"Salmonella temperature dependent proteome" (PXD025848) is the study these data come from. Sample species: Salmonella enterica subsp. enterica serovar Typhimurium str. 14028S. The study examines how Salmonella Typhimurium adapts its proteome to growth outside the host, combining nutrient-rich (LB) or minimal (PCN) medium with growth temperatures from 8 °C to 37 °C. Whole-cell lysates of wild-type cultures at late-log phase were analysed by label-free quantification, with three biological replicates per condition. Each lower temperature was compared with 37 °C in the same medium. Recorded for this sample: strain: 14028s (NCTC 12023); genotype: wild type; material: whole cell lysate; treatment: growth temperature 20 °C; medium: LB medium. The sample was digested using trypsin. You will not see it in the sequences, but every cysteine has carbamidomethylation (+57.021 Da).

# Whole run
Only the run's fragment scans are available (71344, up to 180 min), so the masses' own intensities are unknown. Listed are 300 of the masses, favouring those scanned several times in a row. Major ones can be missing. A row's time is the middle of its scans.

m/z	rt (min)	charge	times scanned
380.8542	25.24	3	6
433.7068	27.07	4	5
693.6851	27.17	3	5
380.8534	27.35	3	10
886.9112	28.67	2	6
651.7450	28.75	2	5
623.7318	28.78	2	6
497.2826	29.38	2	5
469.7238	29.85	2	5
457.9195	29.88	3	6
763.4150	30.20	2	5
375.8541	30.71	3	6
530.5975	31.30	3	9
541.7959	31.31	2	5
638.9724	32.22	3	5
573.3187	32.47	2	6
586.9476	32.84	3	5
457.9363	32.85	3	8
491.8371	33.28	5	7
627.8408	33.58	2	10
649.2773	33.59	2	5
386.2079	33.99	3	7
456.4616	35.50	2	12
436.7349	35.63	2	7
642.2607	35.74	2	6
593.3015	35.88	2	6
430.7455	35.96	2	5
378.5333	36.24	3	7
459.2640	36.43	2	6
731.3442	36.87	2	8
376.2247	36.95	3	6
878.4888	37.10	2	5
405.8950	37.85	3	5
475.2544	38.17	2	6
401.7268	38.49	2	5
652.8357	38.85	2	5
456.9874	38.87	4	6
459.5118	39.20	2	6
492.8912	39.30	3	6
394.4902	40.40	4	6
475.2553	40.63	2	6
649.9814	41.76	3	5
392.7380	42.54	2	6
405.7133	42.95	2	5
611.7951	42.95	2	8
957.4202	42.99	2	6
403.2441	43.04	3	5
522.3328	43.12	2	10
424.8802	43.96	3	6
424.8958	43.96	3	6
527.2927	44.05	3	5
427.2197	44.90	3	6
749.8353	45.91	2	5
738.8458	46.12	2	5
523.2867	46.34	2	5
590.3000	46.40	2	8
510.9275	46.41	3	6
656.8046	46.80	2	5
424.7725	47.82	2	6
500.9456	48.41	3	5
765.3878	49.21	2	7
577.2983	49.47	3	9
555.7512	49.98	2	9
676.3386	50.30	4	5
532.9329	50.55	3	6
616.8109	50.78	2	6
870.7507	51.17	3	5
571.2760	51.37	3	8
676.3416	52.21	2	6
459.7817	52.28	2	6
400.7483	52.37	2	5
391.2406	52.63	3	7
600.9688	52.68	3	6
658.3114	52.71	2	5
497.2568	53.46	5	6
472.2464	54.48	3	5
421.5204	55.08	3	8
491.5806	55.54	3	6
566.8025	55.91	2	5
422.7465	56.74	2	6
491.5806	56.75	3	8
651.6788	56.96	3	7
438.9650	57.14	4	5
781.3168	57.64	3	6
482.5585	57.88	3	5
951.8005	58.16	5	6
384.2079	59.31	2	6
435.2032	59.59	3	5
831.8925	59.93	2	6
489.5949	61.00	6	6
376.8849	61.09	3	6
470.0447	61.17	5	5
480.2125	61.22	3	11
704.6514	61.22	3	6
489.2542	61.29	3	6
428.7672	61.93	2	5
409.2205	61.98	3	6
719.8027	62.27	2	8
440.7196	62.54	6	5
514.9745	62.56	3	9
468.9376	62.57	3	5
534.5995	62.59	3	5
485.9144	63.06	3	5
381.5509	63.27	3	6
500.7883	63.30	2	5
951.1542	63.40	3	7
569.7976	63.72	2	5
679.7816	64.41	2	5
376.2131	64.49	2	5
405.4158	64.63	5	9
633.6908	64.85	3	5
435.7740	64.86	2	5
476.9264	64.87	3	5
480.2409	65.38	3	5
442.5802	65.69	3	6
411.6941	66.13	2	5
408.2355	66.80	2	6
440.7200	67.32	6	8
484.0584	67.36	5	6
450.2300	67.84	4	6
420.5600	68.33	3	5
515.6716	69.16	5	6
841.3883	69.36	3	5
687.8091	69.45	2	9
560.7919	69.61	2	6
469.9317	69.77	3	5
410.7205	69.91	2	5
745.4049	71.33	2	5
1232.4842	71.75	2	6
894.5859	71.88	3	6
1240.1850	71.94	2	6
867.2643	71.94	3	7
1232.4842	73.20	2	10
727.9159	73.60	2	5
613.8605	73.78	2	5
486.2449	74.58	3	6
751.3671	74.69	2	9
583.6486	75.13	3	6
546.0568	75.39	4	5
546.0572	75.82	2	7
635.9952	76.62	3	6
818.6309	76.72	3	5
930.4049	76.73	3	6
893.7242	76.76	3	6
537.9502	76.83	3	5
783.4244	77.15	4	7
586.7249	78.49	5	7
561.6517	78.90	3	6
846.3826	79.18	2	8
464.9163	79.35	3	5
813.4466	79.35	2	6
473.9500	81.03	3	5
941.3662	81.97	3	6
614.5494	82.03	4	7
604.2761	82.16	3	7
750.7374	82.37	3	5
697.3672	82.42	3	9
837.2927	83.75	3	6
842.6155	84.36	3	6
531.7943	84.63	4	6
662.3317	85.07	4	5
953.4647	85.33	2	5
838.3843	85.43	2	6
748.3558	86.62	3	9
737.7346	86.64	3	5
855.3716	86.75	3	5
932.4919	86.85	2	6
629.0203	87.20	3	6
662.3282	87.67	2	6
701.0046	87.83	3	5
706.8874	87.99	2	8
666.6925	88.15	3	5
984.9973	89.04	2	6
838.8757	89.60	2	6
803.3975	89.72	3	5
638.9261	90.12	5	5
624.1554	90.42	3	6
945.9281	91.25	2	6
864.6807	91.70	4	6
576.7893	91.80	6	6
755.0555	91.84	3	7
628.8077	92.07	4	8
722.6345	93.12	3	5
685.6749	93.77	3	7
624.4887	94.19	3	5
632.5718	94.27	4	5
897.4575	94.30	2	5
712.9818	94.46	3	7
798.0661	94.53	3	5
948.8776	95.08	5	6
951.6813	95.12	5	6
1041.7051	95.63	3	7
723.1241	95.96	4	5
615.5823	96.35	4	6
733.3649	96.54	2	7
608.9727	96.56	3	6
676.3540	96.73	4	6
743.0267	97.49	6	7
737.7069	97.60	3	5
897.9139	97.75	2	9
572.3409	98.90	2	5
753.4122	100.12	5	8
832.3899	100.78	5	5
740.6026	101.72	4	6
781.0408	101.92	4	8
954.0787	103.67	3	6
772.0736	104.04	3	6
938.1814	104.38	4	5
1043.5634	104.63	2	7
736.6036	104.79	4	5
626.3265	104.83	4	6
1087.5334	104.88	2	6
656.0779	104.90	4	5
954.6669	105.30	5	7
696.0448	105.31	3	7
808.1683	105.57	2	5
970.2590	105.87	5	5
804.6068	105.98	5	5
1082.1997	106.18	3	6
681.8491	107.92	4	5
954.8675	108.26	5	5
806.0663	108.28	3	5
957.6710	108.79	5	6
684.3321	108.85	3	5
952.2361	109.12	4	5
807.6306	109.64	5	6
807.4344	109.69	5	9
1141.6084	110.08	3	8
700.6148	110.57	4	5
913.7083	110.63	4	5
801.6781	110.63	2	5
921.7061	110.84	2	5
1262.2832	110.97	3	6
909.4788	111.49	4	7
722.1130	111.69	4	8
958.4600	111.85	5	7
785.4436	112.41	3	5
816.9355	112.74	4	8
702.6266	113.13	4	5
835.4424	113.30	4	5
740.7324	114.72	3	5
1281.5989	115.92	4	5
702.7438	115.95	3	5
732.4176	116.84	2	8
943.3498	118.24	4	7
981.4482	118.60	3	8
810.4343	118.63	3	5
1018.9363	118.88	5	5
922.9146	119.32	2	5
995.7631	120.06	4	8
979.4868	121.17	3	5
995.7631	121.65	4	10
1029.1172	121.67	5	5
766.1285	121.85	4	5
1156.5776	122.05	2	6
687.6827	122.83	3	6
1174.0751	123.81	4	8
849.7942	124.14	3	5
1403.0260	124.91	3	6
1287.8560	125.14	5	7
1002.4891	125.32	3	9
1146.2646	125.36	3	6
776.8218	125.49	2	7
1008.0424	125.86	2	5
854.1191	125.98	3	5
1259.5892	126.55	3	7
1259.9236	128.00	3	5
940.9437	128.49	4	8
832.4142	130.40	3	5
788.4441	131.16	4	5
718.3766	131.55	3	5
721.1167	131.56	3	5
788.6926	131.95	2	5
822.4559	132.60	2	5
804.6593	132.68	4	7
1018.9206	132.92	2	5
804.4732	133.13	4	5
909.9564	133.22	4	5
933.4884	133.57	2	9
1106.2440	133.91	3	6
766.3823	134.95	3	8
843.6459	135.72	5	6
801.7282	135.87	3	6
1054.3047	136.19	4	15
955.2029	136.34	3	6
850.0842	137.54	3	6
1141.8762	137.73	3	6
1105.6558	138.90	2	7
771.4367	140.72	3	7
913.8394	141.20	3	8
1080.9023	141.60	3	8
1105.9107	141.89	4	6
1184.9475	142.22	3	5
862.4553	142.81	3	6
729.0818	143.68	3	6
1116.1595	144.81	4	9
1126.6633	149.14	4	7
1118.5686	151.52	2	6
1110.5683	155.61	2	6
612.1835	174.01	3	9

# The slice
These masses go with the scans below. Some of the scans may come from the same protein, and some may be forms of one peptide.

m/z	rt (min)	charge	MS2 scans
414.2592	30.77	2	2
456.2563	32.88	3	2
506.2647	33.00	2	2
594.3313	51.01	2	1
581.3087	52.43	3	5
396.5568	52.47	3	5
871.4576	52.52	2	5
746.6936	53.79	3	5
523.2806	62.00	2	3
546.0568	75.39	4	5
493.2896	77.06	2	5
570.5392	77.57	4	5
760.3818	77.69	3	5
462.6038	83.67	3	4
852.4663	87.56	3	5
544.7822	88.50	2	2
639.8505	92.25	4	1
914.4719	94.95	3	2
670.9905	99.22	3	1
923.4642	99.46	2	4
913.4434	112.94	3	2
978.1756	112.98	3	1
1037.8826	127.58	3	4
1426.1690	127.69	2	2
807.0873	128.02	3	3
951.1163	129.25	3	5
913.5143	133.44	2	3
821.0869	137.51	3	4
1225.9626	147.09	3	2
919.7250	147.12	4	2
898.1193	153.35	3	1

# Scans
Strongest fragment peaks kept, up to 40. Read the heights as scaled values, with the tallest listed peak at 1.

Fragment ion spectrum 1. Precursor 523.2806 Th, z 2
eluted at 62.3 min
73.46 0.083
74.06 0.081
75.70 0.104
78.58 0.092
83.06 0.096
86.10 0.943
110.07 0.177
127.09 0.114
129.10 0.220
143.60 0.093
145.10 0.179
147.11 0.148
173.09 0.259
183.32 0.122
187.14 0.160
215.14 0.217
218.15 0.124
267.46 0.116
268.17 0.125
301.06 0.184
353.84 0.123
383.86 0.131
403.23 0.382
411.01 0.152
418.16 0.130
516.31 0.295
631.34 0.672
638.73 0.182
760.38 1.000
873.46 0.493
Assignments:
mz,ion
147.11,y1 +K
218.15,y2 +A
403.23,y4 +GQ
516.31,y5 +L
631.34,y6 +D
760.38,y7 +E
873.46,y8 +L
173.09,b2 +AT
129.10,y1-H2O
268.17,b3-H2O
145.10,a2
187.14,internal TL-CO
215.14,internal TL
74.06,T immonium
86.10,L/I immonium
Matches:
#1 ATLEDLGQAK (0.99)
From: Chaperonin GroEL (groEL, P0A1D3)

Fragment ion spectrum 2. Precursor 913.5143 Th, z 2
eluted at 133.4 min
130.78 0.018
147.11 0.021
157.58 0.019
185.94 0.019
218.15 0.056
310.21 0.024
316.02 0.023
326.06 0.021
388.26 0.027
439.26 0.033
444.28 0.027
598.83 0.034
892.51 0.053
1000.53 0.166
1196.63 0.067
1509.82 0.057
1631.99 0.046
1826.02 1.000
Assignments:
mz,ion
147.11,y1 +K
218.15,y2 +A
388.26,y4 +AV
1000.53,b8
598.83,b10^2 +PV
1509.82,b13 +LEA
1826.02,precursor
439.26,internal PVLE
Matches:
#1 (+43.01)-ISNIREMLPVLEAVAK (0.30)
From: Chaperonin GroEL (groEL, P0A1D3), if the peptide is right

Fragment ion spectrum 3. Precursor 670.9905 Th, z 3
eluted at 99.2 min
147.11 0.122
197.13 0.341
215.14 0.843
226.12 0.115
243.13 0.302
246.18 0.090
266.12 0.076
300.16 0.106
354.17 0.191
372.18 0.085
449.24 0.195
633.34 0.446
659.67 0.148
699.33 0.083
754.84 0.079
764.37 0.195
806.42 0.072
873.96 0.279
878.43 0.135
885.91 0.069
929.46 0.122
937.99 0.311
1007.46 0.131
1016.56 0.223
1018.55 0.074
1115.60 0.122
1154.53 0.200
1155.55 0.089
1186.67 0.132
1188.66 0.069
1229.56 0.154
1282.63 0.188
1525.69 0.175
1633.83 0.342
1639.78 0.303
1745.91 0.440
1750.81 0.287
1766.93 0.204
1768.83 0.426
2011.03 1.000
Assignments:
mz,ion
147.11,y1 +K
246.18,y2 +V
633.34,y6
764.37,y7 +M
878.43,y8 +N
1007.46,y9 +E
1154.53,y10 +F
1282.63,y11 +K
699.33,y12^2 +D
1639.78,y14 +LE
1768.83,y15 +E
243.13,b2 +EI
372.18,b3 +E
754.84,y13-H2O^2
1750.81,y15-H2O
354.17,b3-H2O
1229.56,b10-H2O
215.14,a2
Matches:
#1 EIELEDKFENMGAQMVK (0.99)
From: Chaperonin GroEL (groEL, P0A1D3)

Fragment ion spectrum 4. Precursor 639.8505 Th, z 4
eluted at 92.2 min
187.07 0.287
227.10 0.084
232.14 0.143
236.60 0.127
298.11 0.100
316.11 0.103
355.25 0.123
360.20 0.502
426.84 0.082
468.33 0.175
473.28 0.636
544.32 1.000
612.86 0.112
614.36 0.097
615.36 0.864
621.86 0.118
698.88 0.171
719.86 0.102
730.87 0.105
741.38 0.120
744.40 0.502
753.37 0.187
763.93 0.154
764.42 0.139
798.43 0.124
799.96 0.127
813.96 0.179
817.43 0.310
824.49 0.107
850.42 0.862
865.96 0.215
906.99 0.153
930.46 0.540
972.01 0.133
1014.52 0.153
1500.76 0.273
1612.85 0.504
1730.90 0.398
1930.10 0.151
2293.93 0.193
Assignments:
mz,ion
232.14,y2 +GR
360.20,y3 +Q
473.28,y4 +I
544.32,y5 +A
615.36,y6 +A
744.40,y7 +E
930.46,y9 +GE
1730.90,y17
865.96,y17^2
355.25,b3 +RVV
468.33,b4 +I
621.86,b11^2
764.42,b14^2 +IDG
813.96,b15^2 +V
906.99,b17^2 +GE
612.86,b11-H2O^2
187.07,internal GE
Matches:
#1 RVVIN(+0.98)KDTTTIIDGVGEEAAIQGR (0.80)
From: Chaperonin GroEL (groEL, P0A1D3), if the peptide is right

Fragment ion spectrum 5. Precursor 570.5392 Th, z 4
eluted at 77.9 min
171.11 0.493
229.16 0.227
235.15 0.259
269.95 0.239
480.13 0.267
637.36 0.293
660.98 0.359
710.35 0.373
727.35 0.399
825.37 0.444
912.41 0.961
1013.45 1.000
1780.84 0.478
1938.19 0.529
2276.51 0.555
Assignments:
mz,ion
710.35,y5
825.37,y6 +D
912.41,y7 +S
1013.45,y8 +T
660.98,y16^3
727.35,y18^3 +AQ
171.11,b2 +VA
Matches:
#1 VAQIRQQIEEATSDYDREK (0.90)
From: Chaperonin GroEL (groEL, P0A1D3)

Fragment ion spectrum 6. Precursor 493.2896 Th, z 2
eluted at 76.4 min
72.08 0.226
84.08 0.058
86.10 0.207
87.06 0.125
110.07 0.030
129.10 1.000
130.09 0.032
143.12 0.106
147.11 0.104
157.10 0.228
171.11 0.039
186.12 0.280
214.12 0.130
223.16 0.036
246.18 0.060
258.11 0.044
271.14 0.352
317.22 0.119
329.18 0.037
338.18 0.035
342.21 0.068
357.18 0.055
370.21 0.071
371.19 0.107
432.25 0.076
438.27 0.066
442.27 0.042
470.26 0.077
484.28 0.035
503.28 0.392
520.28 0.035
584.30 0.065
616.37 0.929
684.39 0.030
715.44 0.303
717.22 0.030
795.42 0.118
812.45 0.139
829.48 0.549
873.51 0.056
Assignments:
mz,ion
147.11,y1 +K
246.18,y2 +V
317.22,y3 +A
432.25,y4 +D
503.28,y5 +A
616.37,y6 +L
715.44,y7 +V
829.48,y8 +N
157.10,b2 +GV
271.14,b3 +N
370.21,b4 +V
130.09,y1-NH3
812.45,y8-NH3
129.10,a2
342.21,a4
484.28,precursor-H2O^2
143.12,internal AV-CO
171.11,internal AV
186.12,internal VN-CO
214.12,internal VN
258.11,internal ADA
357.18,internal ADAV
371.19,internal LADA
72.08,V immonium
84.08,K-NH3 immonium
86.10,L/I immonium
87.06,N immonium
Matches:
#1 GVNVLADAVK (0.99)
From: Chaperonin GroEL (groEL, P0A1D3)

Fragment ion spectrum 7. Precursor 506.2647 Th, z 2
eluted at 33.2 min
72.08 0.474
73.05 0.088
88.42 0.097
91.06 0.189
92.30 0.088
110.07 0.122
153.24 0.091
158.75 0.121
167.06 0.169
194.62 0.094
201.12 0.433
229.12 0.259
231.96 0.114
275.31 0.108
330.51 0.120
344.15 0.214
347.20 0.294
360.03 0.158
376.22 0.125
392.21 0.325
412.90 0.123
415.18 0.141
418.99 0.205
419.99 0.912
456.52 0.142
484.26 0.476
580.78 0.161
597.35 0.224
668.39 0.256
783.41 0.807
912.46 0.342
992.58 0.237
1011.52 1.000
Assignments:
mz,ion
347.20,y3 +ATR
484.26,y4 +H
597.35,y5 +L
668.39,y6 +A
783.41,y7 +D
392.21,y7^2
912.46,y8 +E
229.12,b2 +VE
344.15,b3 +D
415.18,b4 +A
201.12,a2
1011.52,precursor
72.08,V immonium
110.07,H immonium
Matches:
#1 VEDALHATR (0.99)
From: Chaperonin GroEL (groEL, P0A1D3)

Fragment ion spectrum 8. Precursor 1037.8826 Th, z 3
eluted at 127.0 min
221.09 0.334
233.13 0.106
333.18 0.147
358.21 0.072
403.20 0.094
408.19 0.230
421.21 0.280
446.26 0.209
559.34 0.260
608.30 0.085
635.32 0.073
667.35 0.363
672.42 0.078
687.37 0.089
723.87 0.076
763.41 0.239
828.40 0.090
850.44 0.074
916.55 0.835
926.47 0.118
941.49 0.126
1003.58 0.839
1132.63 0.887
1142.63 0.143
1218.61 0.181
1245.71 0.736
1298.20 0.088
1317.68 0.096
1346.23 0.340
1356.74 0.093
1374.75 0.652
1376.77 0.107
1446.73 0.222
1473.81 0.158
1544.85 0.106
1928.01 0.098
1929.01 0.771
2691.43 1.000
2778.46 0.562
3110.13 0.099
Assignments:
mz,ion
333.18,y3 +ADK
446.26,y4 +L
559.34,y5 +L
672.42,y6 +I
916.55,y8 +PF
1003.58,y9 +S
1132.63,y10 +E
1245.71,y11 +L
1374.75,y12 +E
1473.81,y13 +V
1544.85,y14 +A
1929.01,y18
1142.63,y21^2 +INK
2691.43,y24 +PYF
1346.23,y24^2
2778.46,y25 +S
221.09,b2 +GY
421.21,b4 +LS
828.40,b7 +PYF
941.49,b8 +I
1356.74,y12-H2O
403.20,b4-H2O
358.21,internal PFI
408.19,internal PYF
635.32,internal PYFIN
763.41,internal PYFINK
Matches:
#1 GYLSPYFINKPETGAVELESPFILLADK (0.99)
From: Chaperonin GroEL (groEL, P0A1D3)

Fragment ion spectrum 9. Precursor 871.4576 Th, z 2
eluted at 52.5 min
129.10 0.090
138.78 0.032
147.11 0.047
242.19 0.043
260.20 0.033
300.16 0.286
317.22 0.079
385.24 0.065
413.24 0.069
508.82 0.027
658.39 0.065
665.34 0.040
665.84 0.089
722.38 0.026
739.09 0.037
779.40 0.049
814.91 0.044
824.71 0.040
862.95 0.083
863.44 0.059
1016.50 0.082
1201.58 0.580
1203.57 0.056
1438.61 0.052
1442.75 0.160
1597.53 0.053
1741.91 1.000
Assignments:
mz,ion
147.11,y1 +K
260.20,y2 +I
317.22,y3 +G
658.39,y6 +QNV
1016.50,y9 +NED
1201.58,y11 +GQ
665.34,y12^2 +K
1442.75,y13 +L
779.40,y14^2 +D
814.91,y15^2 +A
300.16,b3 +IAD
413.24,b4 +L
129.10,y1-H2O
242.19,y2-H2O
385.24,a4
1741.91,precursor
Matches:
#1 IADLKGQNEDQNVGIK (0.99)
From: Chaperonin GroEL (groEL, P0A1D3)

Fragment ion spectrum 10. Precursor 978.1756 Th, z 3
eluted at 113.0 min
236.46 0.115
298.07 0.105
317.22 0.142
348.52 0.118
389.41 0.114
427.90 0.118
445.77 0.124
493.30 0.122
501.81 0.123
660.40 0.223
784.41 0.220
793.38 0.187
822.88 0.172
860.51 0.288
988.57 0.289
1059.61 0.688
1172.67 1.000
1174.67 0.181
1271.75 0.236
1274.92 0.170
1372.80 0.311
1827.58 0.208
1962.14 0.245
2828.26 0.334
Assignments:
mz,ion
317.22,y3 +GLK
660.40,y6 +ITE
860.51,y8 +SI
988.57,y9 +Q
1059.61,y10 +A
1172.67,y11 +L
1271.75,y12 +V
1372.80,y13 +T
822.88,b18-NH3^2
Matches:
#1 EVASKANDAAGDGTTTATVLAQSIITEGLK (0.90)
From: Chaperonin GroEL (groEL, P0A1D3)

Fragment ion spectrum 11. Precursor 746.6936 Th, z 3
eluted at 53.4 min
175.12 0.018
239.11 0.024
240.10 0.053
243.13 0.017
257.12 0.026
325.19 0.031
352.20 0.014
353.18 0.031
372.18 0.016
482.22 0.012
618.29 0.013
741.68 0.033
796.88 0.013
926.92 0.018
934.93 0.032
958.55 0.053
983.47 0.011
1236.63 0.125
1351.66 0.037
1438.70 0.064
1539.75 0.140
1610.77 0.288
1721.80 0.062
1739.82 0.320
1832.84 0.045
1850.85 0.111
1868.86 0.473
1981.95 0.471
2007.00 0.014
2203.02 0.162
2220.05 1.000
Assignments:
mz,ion
175.12,y1 +R
958.55,y7
1236.63,y9 +YD
1351.66,y10 +D
1438.70,y11 +S
1539.75,y12 +T
1610.77,y13 +A
1739.82,y14 +E
1868.86,y15 +E
934.93,y15^2
1981.95,y16 +I
257.12,b2 +QQ
1721.80,y14-H2O
1850.85,y15-H2O
239.11,b2-H2O
240.10,b2-NH3
352.20,b3-H2O
353.18,b3-NH3
482.22,b4-NH3
243.13,internal IE
372.18,internal IEE
Matches:
#1 QQIEEATSDYDREKLQER (0.99)
From: Chaperonin GroEL (groEL, P0A1D3)

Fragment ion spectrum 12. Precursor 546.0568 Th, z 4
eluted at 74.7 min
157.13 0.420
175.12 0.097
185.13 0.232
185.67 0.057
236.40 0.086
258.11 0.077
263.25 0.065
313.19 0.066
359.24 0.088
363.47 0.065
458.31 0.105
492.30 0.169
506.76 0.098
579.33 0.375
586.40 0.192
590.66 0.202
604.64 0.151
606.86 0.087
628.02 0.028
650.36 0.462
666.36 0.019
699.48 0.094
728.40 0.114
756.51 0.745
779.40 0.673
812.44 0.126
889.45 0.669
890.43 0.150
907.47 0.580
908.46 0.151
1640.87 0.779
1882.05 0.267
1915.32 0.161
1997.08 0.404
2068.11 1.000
Against scan 9, this peptide measures about 439.30 Da heavier. Shifted by that mass: scan 9's y1 to 586.40 (y5 here), y2 to 699.48 (y6 here), y3 to 756.51 (y7 here), y11 to 1640.87 (y15 here), y13 to 1882.05 (y17 here).
Assignments:
mz,ion
175.12,y1 +R
359.24,y3 +AL
458.31,y4 +V
586.40,y5 +K
699.48,y6 +I
756.51,y7 +G
606.86,y11^2
728.40,y13^2 +NE
1640.87,y15 +GQ
1882.05,y17 +LK
628.02,y17^3
1997.08,y18 +D
666.36,y18^3
2068.11,y19 +A
185.13,b2 +IA
157.13,a2
Matches:
#1 IADLKGQNEDQNVGIKVALR (0.99)
From: Chaperonin GroEL (groEL, P0A1D3)
Another precursor seems to contribute: ALQEASGFIR, 2+, precursor 546.30. Ions: b3 313.19, y5 579.33, y6 650.36, y7 779.40, y8 907.47

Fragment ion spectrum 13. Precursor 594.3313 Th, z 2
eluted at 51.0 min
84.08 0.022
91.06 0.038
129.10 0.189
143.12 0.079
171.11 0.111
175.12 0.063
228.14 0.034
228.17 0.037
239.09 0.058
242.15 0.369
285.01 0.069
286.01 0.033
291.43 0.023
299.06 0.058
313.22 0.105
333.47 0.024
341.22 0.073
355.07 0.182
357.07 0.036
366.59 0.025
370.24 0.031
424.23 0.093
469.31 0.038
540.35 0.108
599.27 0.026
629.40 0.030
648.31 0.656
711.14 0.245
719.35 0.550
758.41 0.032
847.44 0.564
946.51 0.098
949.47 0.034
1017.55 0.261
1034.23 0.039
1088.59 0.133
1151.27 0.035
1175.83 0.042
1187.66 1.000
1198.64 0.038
Assignments:
mz,ion
175.12,y1 +R
648.31,y6
719.35,y7 +A
847.44,y8 +K
424.23,y8^2
946.51,y9 +V
1017.55,y10 +A
1088.59,y11 +A
171.11,b2 +VA
242.15,b3 +A
341.22,b4 +V
469.31,b5 +K
540.35,b6 +A
143.12,a2
313.22,a4
1187.66,precursor
228.17,internal VK
370.24,internal AAVK
84.08,K-NH3 immonium
Matches:
#1 VAAVKAPGFGDR (0.99)
From: Chaperonin GroEL (groEL, P0A1D3)

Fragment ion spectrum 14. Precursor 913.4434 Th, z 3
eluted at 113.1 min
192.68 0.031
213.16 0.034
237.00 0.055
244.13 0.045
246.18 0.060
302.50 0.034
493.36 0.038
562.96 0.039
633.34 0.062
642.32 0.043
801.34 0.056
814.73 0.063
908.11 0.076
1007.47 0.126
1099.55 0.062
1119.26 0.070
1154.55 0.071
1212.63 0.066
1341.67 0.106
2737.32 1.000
Assignments:
mz,ion
246.18,y2 +VK
633.34,y6
1007.47,y9 +ENM
1154.55,y10 +F
1099.55,b10
1212.63,b11 +L
1341.67,b12 +E
244.13,internal GVS
Matches:
#1 (+43.01)-DGVSVAREIELEDKFENMGAQMVK (0.30)
From: Chaperonin GroEL (groEL, P0A1D3), if the peptide is right

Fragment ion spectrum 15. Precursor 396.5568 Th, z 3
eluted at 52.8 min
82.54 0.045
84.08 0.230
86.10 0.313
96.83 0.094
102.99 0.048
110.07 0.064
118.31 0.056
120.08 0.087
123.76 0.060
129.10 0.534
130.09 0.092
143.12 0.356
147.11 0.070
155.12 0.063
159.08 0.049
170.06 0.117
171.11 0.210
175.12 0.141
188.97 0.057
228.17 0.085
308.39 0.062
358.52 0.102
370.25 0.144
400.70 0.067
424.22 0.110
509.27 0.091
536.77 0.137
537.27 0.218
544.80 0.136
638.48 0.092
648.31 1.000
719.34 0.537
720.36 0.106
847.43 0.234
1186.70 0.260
The same neutral mass as scan 13, in a different charge state, but 2 min later. The peaks in common include scan 13's b2, y1, y6, y7, y8 and y8^2.
Assignments:
mz,ion
175.12,y1 +R
648.31,y6
719.34,y7 +A
847.43,y8 +K
424.22,y8^2
509.27,y10^2 +AV
544.80,y11^2 +A
171.11,b2 +VA
143.12,a2
228.17,internal VK
84.08,K-NH3 immonium
120.08,F immonium
Matches:
#1 VAAVKAPGFGDR (0.99)
From: Chaperonin GroEL (groEL, P0A1D3)

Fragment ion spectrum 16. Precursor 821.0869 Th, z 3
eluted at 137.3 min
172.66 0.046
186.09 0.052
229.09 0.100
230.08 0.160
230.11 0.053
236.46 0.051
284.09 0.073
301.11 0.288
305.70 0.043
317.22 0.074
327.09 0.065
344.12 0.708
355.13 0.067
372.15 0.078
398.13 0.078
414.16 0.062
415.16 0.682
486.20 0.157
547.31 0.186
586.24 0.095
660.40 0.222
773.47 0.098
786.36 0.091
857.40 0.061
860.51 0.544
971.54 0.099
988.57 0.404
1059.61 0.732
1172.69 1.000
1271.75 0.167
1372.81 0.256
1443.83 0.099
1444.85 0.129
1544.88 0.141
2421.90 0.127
Relative to scan 10, this peptide measures about 471.27 Da lighter. The peaks in common include that scan's y3, y6, y8, y9, y10, y11, y12 and y13.
Assignments:
mz,ion
317.22,y3 +GLK
547.31,y5 +TE
660.40,y6 +I
773.47,y7 +I
860.51,y8 +S
988.57,y9 +Q
1059.61,y10 +A
1172.69,y11 +L
1271.75,y12 +V
1372.81,y13 +T
1443.83,y14 +A
1544.88,y15 +T
229.09,b2 +(+43.01)-AN
344.12,b3 +D
415.16,b4 +A
486.20,b5 +A
971.54,y9-NH3
327.09,b3-NH3
398.13,b4-NH3
230.08,internal ND
301.11,internal NDA
372.15,internal NDAA
Matches:
#1 (+43.01)-ANDAAGDGTTTATVLAQSIITEGLK (0.90)
From: Chaperonin GroEL (groEL, P0A1D3)

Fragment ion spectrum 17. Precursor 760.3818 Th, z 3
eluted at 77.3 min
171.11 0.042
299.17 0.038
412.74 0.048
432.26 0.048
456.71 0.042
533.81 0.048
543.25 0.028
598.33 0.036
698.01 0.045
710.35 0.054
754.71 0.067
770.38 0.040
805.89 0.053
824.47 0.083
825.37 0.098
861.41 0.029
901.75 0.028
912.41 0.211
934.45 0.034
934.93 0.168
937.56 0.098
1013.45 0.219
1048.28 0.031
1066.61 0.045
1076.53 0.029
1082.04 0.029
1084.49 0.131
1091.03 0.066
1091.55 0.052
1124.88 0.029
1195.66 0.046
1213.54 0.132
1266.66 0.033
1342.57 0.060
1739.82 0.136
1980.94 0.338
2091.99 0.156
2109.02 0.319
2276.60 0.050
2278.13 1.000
The same neutral mass as scan 5, in a different charge state. The peaks in common include scan 5's b2, y5, y6, y7 and y8.
Assignments:
mz,ion
432.26,y3 +REK
710.35,y5 +YD
825.37,y6 +D
912.41,y7 +S
456.71,y7^2
1013.45,y8 +T
1084.49,y9 +A
1213.54,y10 +E
1342.57,y11 +E
934.45,y15^2
1980.94,y16 +I
2109.02,y17 +Q
171.11,b2 +VA
299.17,b3 +Q
824.47,b7
412.74,b7^2
937.56,b8 +I
1066.61,b9 +E
533.81,b9^2
1195.66,b10 +E
598.33,b10^2
1266.66,b11 +A
2091.99,y17-NH3
1082.04,y18-NH3^2
754.71,precursor-NH3^3
Matches:
#1 VAQIRQQIEEATSDYDREK (0.99)
From: Chaperonin GroEL (groEL, P0A1D3)

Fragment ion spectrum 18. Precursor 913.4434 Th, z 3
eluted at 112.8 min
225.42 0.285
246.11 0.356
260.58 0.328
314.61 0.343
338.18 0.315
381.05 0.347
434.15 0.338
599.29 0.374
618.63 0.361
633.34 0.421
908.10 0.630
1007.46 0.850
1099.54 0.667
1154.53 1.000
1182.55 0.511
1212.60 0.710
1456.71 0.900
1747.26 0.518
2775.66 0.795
Assignments: none made
Matches: not identified

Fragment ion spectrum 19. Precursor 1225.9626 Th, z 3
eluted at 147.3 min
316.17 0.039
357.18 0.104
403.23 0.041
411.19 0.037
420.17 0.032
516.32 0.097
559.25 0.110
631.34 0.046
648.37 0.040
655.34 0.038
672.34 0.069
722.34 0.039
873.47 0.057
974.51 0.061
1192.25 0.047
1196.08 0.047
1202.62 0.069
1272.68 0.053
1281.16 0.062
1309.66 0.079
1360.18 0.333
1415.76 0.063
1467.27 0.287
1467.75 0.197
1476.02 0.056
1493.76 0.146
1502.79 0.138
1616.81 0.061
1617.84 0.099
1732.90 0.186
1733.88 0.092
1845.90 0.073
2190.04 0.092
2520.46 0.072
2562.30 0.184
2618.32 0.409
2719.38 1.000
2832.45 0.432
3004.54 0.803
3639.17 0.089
Relative to scan 1, this peptide measures about 2630.32 Da heavier. Shared peaks include that scan's y4, y5, y6 and y8.
Assignments:
mz,ion
403.23,y4
516.32,y5 +L
631.34,y6 +D
873.47,y8 +LE
974.51,y9 +T
1415.76,y13
1732.90,y16 +GME
1281.16,y24^2
2618.32,y25 +G
1309.66,y25^2
2719.38,y26 +T
1360.18,y26^2
2832.45,y27 +L
1467.27,y28^2 +T
3004.54,y29 +A
1502.79,y29^2
1616.81,y31^2 +DI
316.17,b3 +AML
559.25,b5 +QD
672.34,b6 +I
1493.76,y29-H2O^2
357.18,internal LQD
Matches:
#1 AMLQDIATLTGGTVISEEIGMELEKATLEDLGQAK (0.90)
From: Chaperonin GroEL (groEL, P0A1D3)

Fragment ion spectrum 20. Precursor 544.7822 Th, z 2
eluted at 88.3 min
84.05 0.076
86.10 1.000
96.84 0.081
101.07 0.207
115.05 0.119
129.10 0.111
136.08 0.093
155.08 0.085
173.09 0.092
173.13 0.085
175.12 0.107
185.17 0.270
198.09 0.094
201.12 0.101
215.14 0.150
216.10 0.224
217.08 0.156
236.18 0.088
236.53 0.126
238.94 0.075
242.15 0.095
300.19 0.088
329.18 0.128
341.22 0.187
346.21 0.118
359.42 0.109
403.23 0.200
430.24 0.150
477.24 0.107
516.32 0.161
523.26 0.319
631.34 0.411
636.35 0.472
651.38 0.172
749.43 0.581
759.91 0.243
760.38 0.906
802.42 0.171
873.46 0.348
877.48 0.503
Relative to scan 1, this peptide measures about 43.00 Da heavier. The peaks in common include that scan's y4, y5, y6, y7 and y8. Shifted by that mass: scan 1's b2 to 216.10.
Assignments:
mz,ion
346.21,y3 +QAK
403.23,y4 +G
516.32,y5 +L
631.34,y6 +D
760.38,y7 +E
873.46,y8 +L
115.05,b1 +(+43.01)-A
216.10,b2 +T
329.18,b3 +L
129.10,y1-H2O
201.12,y2-NH3
198.09,b2-H2O
215.14,internal TL
84.05,E-H2O immonium
86.10,L/I immonium
101.07,Q immonium
Matches:
#1 (+43.01)-ATLEDLGQAK (0.85)
From: Chaperonin GroEL (groEL, P0A1D3)

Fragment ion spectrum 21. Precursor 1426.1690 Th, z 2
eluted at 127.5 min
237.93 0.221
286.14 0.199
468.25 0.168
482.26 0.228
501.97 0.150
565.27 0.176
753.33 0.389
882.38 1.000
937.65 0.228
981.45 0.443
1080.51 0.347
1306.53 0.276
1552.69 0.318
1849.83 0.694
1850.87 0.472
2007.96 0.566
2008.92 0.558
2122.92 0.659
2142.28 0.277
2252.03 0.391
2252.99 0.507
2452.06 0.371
Assignments:
mz,ion
565.27,y4
753.33,y6 +GM
882.38,y7 +E
981.45,y8 +V
1080.51,y9 +V
1552.69,y13
1850.87,y16 +GLQ
2008.92,y18 +GT
2252.99,y20 +ED
286.14,b3 +EGV
482.26,b5-H2O
Matches:
#1 EGVITVEDGTGLQDELDVVEGMQFDR (0.90)
From: Chaperonin GroEL (groEL, P0A1D3)

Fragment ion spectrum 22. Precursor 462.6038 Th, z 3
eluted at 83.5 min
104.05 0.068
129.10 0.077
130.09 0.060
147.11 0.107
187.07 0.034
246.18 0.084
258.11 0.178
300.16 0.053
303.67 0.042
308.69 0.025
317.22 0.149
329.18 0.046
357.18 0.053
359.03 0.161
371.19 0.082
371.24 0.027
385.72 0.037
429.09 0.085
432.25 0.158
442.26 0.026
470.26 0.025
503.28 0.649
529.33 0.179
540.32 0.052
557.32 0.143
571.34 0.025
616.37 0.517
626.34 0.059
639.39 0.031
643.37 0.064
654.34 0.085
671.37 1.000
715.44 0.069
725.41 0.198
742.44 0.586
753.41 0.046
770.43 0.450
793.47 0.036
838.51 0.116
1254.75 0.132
Relative to scan 6, this peptide measures about 400.22 Da heavier. Recurring here: scan 6's y1, y2, y3, y4, y5, y6 and y7. Shifted by that mass: scan 6's b2 to 557.32 (b5 here), b3 to 671.37 (b6 here), b4 to 770.43 (b7 here).
Assignments:
mz,ion
147.11,y1 +K
246.18,y2 +V
317.22,y3 +A
432.25,y4 +D
503.28,y5 +A
616.37,y6 +L
308.69,y6^2
715.44,y7 +V
571.34,y11^2
1254.75,y12 +L
557.32,b5
671.37,b6 +N
770.43,b7 +V
385.72,b7^2
442.26,b8^2 +L
129.10,y1-H2O
130.09,y1-NH3
654.34,b6-NH3
753.41,b7-NH3
529.33,a5
643.37,a6
742.44,a7
187.07,internal AD
258.11,internal ADA
300.16,internal LAD
357.18,internal ADAV
371.19,internal LADA
104.05,M immonium
Matches:
#1 MLRGVNVLADAVK (0.99)
From: Chaperonin GroEL (groEL, P0A1D3)

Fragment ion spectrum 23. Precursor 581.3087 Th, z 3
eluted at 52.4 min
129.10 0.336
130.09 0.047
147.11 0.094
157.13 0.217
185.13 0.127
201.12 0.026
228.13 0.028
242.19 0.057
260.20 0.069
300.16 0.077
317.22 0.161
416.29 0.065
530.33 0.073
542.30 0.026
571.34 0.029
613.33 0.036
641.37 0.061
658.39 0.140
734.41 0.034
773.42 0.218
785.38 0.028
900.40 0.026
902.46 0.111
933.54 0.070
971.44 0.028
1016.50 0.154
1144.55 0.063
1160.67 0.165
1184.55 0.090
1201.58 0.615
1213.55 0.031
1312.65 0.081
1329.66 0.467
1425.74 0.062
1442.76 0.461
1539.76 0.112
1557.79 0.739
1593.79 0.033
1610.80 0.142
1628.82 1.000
The same neutral mass as scan 9, in a different charge state and at about the same time. The peaks in common include scan 9's b3, y1, y2, y3, y6, y9, y11 and y13.
Assignments:
mz,ion
147.11,y1 +K
260.20,y2 +I
317.22,y3 +G
416.29,y4 +V
530.33,y5 +N
658.39,y6 +Q
773.42,y7 +D
902.46,y8 +E
1016.50,y9 +N
1144.55,y10 +Q
1201.58,y11 +G
1329.66,y12 +K
1442.76,y13 +L
1557.79,y14 +D
1628.82,y15 +A
185.13,b2 +IA
300.16,b3 +D
129.10,y1-H2O
130.09,y1-NH3
242.19,y2-H2O
641.37,y6-NH3
1184.55,y11-NH3
1312.65,y12-NH3
1425.74,y13-NH3
157.13,a2
Matches:
#1 IADLKGQNEDQNVGIK (0.99)
From: Chaperonin GroEL (groEL, P0A1D3)

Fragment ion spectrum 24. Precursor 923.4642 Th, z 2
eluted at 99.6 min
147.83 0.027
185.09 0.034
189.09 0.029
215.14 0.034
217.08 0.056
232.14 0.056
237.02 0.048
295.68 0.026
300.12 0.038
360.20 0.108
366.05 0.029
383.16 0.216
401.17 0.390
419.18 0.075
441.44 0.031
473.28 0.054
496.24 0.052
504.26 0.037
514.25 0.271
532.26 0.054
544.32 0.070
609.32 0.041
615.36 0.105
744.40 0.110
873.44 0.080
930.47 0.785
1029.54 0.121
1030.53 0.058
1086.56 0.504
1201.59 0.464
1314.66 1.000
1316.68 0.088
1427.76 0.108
Assignments:
mz,ion
232.14,y2 +GR
360.20,y3 +Q
473.28,y4 +I
544.32,y5 +A
615.36,y6 +A
744.40,y7 +E
873.44,y8 +E
930.47,y9 +G
1029.54,y10 +V
1086.56,y11 +G
1201.59,y12 +D
1314.66,y13 +I
1427.76,y14 +I
217.08,b2 +DT
419.18,b4 +TT
532.26,b5 +I
300.12,b3-H2O
401.17,b4-H2O
514.25,b5-H2O
189.09,a2
215.14,internal TI
Matches:
#1 DTTTIIDGVGEEAAIQGR (0.99)
From: Chaperonin GroEL (groEL, P0A1D3)

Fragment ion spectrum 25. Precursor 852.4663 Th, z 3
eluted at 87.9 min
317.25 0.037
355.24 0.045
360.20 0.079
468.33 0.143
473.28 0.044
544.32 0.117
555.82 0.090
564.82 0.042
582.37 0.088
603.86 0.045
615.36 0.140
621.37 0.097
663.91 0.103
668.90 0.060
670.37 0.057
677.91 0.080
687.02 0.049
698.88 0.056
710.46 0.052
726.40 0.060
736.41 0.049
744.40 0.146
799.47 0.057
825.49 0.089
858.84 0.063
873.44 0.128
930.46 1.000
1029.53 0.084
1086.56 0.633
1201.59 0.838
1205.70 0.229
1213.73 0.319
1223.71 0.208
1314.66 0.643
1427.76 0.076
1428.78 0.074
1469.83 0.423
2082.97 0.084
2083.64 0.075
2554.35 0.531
Relative to scan 24, the neutral mass is about 709.46 Da heavier. Shared peaks include that scan's y7, y8, y9, y10, y11, y12, y13 and y14.
Assignments:
mz,ion
360.20,y3 +QGR
473.28,y4 +I
544.32,y5 +A
615.36,y6 +A
744.40,y7 +E
873.44,y8 +E
930.46,y9 +G
1029.53,y10 +V
1086.56,y11 +G
1201.59,y12 +D
1314.66,y13 +I
1427.76,y14 +I
355.24,b3 +RVV
468.33,b4 +I
582.37,b5 +N
710.46,b6 +K
825.49,b7 +D
564.82,b10^2 +TTT
621.37,b11^2 +I
677.91,b12^2 +I
1469.83,b13 +D
555.82,b10-H2O^2
1223.71,b11-H2O
668.90,b12-H2O^2
726.40,b13-H2O^2
Matches:
#1 RVVINKDTTTIIDGVGEEAAIQGR (0.99)
From: Chaperonin GroEL (groEL, P0A1D3)

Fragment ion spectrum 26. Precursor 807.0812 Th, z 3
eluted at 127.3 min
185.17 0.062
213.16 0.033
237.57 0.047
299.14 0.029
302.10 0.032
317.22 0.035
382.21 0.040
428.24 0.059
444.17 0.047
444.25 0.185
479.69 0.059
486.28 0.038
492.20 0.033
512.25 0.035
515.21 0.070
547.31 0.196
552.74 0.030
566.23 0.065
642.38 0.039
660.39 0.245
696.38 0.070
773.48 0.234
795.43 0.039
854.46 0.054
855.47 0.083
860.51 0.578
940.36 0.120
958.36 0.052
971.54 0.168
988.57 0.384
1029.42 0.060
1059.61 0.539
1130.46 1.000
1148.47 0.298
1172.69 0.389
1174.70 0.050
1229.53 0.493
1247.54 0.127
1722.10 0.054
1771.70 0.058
Against scan 16, the neutral mass is about 42.02 Da lighter. The peaks in common include that scan's y3, y5, y6, y7, y8, y9, y10 and y11. Shifted by that mass: that scan's b3 to 302.10, b5 to 444.17.
Assignments:
mz,ion
317.22,y3 +GLK
547.31,y5 +TE
660.39,y6 +I
773.48,y7 +I
860.51,y8 +S
988.57,y9 +Q
1059.61,y10 +A
1172.69,y11 +L
302.10,b3 +AN(+0.98)D
444.17,b5 +AA
1148.47,b13
1247.54,b14 +V
642.38,y6-H2O
971.54,y9-NH3
1029.42,b12-H2O
1130.46,b13-H2O
1229.53,b14-H2O
185.17,internal VL-CO
213.16,internal VL
Matches:
#1 AN(+0.98)DAAGDGTTTATVLAQSIITEGLK (0.85)
From: Chaperonin GroEL (groEL, P0A1D3)

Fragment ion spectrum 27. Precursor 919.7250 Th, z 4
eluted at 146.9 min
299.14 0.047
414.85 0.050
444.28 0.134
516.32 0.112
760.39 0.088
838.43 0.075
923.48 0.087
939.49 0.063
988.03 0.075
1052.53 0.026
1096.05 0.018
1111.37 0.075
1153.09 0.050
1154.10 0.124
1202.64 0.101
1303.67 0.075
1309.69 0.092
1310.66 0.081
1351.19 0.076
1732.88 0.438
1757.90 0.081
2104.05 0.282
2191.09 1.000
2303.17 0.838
The same neutral mass as scan 19, in a different charge state and at about the same time. Shared peaks include scan 19's y5, y16 and y25^2.
Assignments:
mz,ion
516.32,y5
760.39,y7 +ED
838.43,y15^2
1732.88,y16 +G
923.48,y17^2 +I
2104.05,y19 +EE
1052.53,y19^2
2191.09,y20 +S
1096.05,y20^2
1309.69,y25^2
1351.19,y26-H2O^2
939.49,b9-H2O
Matches:
#1 AMLQDIATLTGGTVISEEIGMELEKATLEDLGQAK (0.60)
From: Chaperonin GroEL (groEL, P0A1D3), if the peptide is right

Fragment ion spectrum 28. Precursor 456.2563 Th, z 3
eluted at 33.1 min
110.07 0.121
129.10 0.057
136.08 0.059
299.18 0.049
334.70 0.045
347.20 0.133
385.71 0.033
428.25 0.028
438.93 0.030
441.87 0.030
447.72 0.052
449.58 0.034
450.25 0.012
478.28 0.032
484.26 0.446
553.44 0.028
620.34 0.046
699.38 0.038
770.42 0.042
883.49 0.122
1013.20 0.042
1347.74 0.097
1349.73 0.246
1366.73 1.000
Compared with scan 7, this peptide measures about 355.23 Da heavier. Recurring here: scan 7's y3 and y4. Shifted by that mass: that scan's b3 to 699.38 (b6 here), b4 to 770.42 (b7 here).
Assignments:
mz,ion
347.20,y3 +ATR
484.26,y4 +H
299.18,y5^2 +L
334.70,y6^2 +A
699.38,b6
770.42,b7 +A
385.71,b7^2
883.49,b8 +L
447.72,y8-H2O^2
450.25,precursor-H2O^3
110.07,H immonium
Matches:
#1 KARVEDALHATR (0.90)
From: Chaperonin GroEL (groEL, P0A1D3)

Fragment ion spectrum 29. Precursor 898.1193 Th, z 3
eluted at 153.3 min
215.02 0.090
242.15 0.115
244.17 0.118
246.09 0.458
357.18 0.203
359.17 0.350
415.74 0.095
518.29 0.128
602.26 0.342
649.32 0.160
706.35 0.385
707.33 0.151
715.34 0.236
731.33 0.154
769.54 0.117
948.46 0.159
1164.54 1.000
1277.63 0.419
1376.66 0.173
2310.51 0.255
Assignments:
mz,ion
518.29,y4
649.32,y5 +M
706.35,y6 +G
948.46,y8 +EI
1164.54,y10 +SE
1277.63,y11 +I
246.09,b2 +(+43.01)-AM
359.17,b3 +L
602.26,b5 +QD
715.34,b6 +I
242.15,internal LQ
357.18,internal LQD
Matches:
#1 (+43.01)-AMLQDIATLTGGTVISEEIGMELEK (0.40)
From: Chaperonin GroEL (groEL, P0A1D3), if the peptide is right

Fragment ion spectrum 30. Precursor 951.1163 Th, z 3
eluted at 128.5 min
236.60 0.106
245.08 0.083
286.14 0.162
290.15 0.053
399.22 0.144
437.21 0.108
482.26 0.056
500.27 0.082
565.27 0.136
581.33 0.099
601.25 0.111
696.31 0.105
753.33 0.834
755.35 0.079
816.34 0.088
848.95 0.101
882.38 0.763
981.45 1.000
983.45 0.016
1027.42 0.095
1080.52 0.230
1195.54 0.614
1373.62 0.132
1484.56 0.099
Same neutral mass as scan 21, in a different charge state. Shared peaks include that scan's b3, y4, y6, y7, y8 and y9.
Assignments:
mz,ion
290.15,y2 +DR
437.21,y3 +F
565.27,y4 +Q
696.31,y5 +M
753.33,y6 +G
882.38,y7 +E
981.45,y8 +V
1080.52,y9 +V
1195.54,y10 +D
286.14,b3 +EGV
399.22,b4 +I
500.27,b5 +T
482.26,b5-H2O
581.33,b6-H2O
245.08,internal ED
Matches:
#1 EGVITVEDGTGLQDELDVVEGMQFDR (0.65)
#2 EGVITVEEGSGLENELDVVEGMQFDR (0.20)
The evidence is split between these peptides.
From: Chaperonin GroEL (groEL, P0A1D3), if the peptide is right

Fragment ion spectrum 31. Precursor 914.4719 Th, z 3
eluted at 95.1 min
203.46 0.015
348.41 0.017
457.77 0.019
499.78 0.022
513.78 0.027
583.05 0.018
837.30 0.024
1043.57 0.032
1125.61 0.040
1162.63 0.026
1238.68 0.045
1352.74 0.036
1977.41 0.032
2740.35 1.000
Assignments:
mz,ion
457.77,y9^2
1043.57,y10 +E
513.78,b9^2
1125.61,b10 +V
1238.68,b11 +L
1352.74,b12 +N
Matches:
#1 AMESPLRQIVLNCGEEPSVVANTVK (0.70)
#2 AM(+15.99)EAPLRQIVLNCGEEPSVVANTVK (0.20)
The evidence is split between these peptides.
From: a variant or close relative of Chaperonin GroEL (groEL, P0A1D3), if the peptide is right

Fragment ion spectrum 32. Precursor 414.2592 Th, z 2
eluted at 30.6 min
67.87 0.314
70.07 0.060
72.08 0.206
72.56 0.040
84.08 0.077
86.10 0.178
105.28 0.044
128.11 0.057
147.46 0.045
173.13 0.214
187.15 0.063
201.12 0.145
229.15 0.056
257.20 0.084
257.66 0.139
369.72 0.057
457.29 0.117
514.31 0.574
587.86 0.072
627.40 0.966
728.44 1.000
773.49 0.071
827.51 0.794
Assignments:
mz,ion
457.29,y4
229.15,y4^2
514.31,y5 +G
257.66,y5^2
627.40,y6 +L
728.44,y7 +T
201.12,b2 +VT
173.13,a2
827.51,precursor
70.07,P immonium
72.08,V immonium
84.08,K-NH3 immonium
86.10,L/I immonium
Matches:
#1 VTLGPKGR (0.99)
From: Chaperonin GroEL (groEL, P0A1D3)

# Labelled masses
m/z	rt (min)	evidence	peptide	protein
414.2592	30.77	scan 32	VTLGPKGR	groEL
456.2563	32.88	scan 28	KARVEDALHATR	groEL
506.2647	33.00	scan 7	VEDALHATR	groEL
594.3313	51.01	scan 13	VAAVKAPGFGDR	groEL
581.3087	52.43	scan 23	IADLKGQNEDQNVGIK	groEL
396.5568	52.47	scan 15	VAAVKAPGFGDR	groEL
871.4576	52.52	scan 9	IADLKGQNEDQNVGIK	groEL
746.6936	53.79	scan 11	QQIEEATSDYDREKLQER	groEL
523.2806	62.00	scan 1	ATLEDLGQAK	groEL
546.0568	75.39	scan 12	IADLKGQNEDQNVGIKVALR	groEL
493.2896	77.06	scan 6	GVNVLADAVK	groEL
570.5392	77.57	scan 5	VAQIRQQIEEATSDYDREK	groEL
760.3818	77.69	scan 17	VAQIRQQIEEATSDYDREK	groEL
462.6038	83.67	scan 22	MLRGVNVLADAVK	groEL
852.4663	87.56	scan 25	RVVINKDTTTIIDGVGEEAAIQGR	groEL
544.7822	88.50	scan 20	(+43.01)-ATLEDLGQAK	groEL
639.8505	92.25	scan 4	RVVIN(+0.98)KDTTTIIDGVGEEAAIQGR (uncertain)	groEL, if the peptide is right
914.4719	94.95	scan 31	AMESPLRQIVLNCGEEPSVVANTVK (uncertain)	a variant or close relative of groEL, if the peptide is right
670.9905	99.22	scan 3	EIELEDKFENMGAQMVK	groEL
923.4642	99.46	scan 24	DTTTIIDGVGEEAAIQGR	groEL
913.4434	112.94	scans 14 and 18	(+43.01)-DGVSVAREIELEDKFENMGAQMVK (only a guess)	groEL, if the peptide is right
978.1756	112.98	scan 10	EVASKANDAAGDGTTTATVLAQSIITEGLK	groEL
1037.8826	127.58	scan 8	GYLSPYFINKPETGAVELESPFILLADK	groEL
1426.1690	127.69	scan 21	EGVITVEDGTGLQDELDVVEGMQFDR	groEL
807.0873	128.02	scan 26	AN(+0.98)DAAGDGTTTATVLAQSIITEGLK	groEL
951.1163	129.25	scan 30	EGVITVEDGTGLQDELDVVEGMQFDR (uncertain)	groEL, if the peptide is right
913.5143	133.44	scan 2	(+43.01)-ISNIREMLPVLEAVAK (only a guess)	groEL, if the peptide is right
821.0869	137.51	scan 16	(+43.01)-ANDAAGDGTTTATVLAQSIITEGLK	groEL
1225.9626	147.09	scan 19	AMLQDIATLTGGTVISEEIGMELEKATLEDLGQAK	groEL
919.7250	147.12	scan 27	AMLQDIATLTGGTVISEEIGMELEKATLEDLGQAK (uncertain)	groEL, if the peptide is right
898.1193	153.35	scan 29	(+43.01)-AMLQDIATLTGGTVISEEIGMELEK (only a guess)	groEL, if the peptide is right

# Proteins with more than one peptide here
- Scans 1, 3, 5, 6, 7, 8, 9, 10, 11, 12, 13, 15, 16, 17, 19, 20, 21, 22, 23, 24, 25, 26, 28 and 32: 19 peptides of Chaperonin GroEL (groEL, P0A1D3). These scans cover residues 16-36, 59-105, 172-225, 273-284, 287-368, 393-404 and 426-445 of its 548 residues. Scans 2, 4, 14, 27, 29, 30 and 31 may belong here too.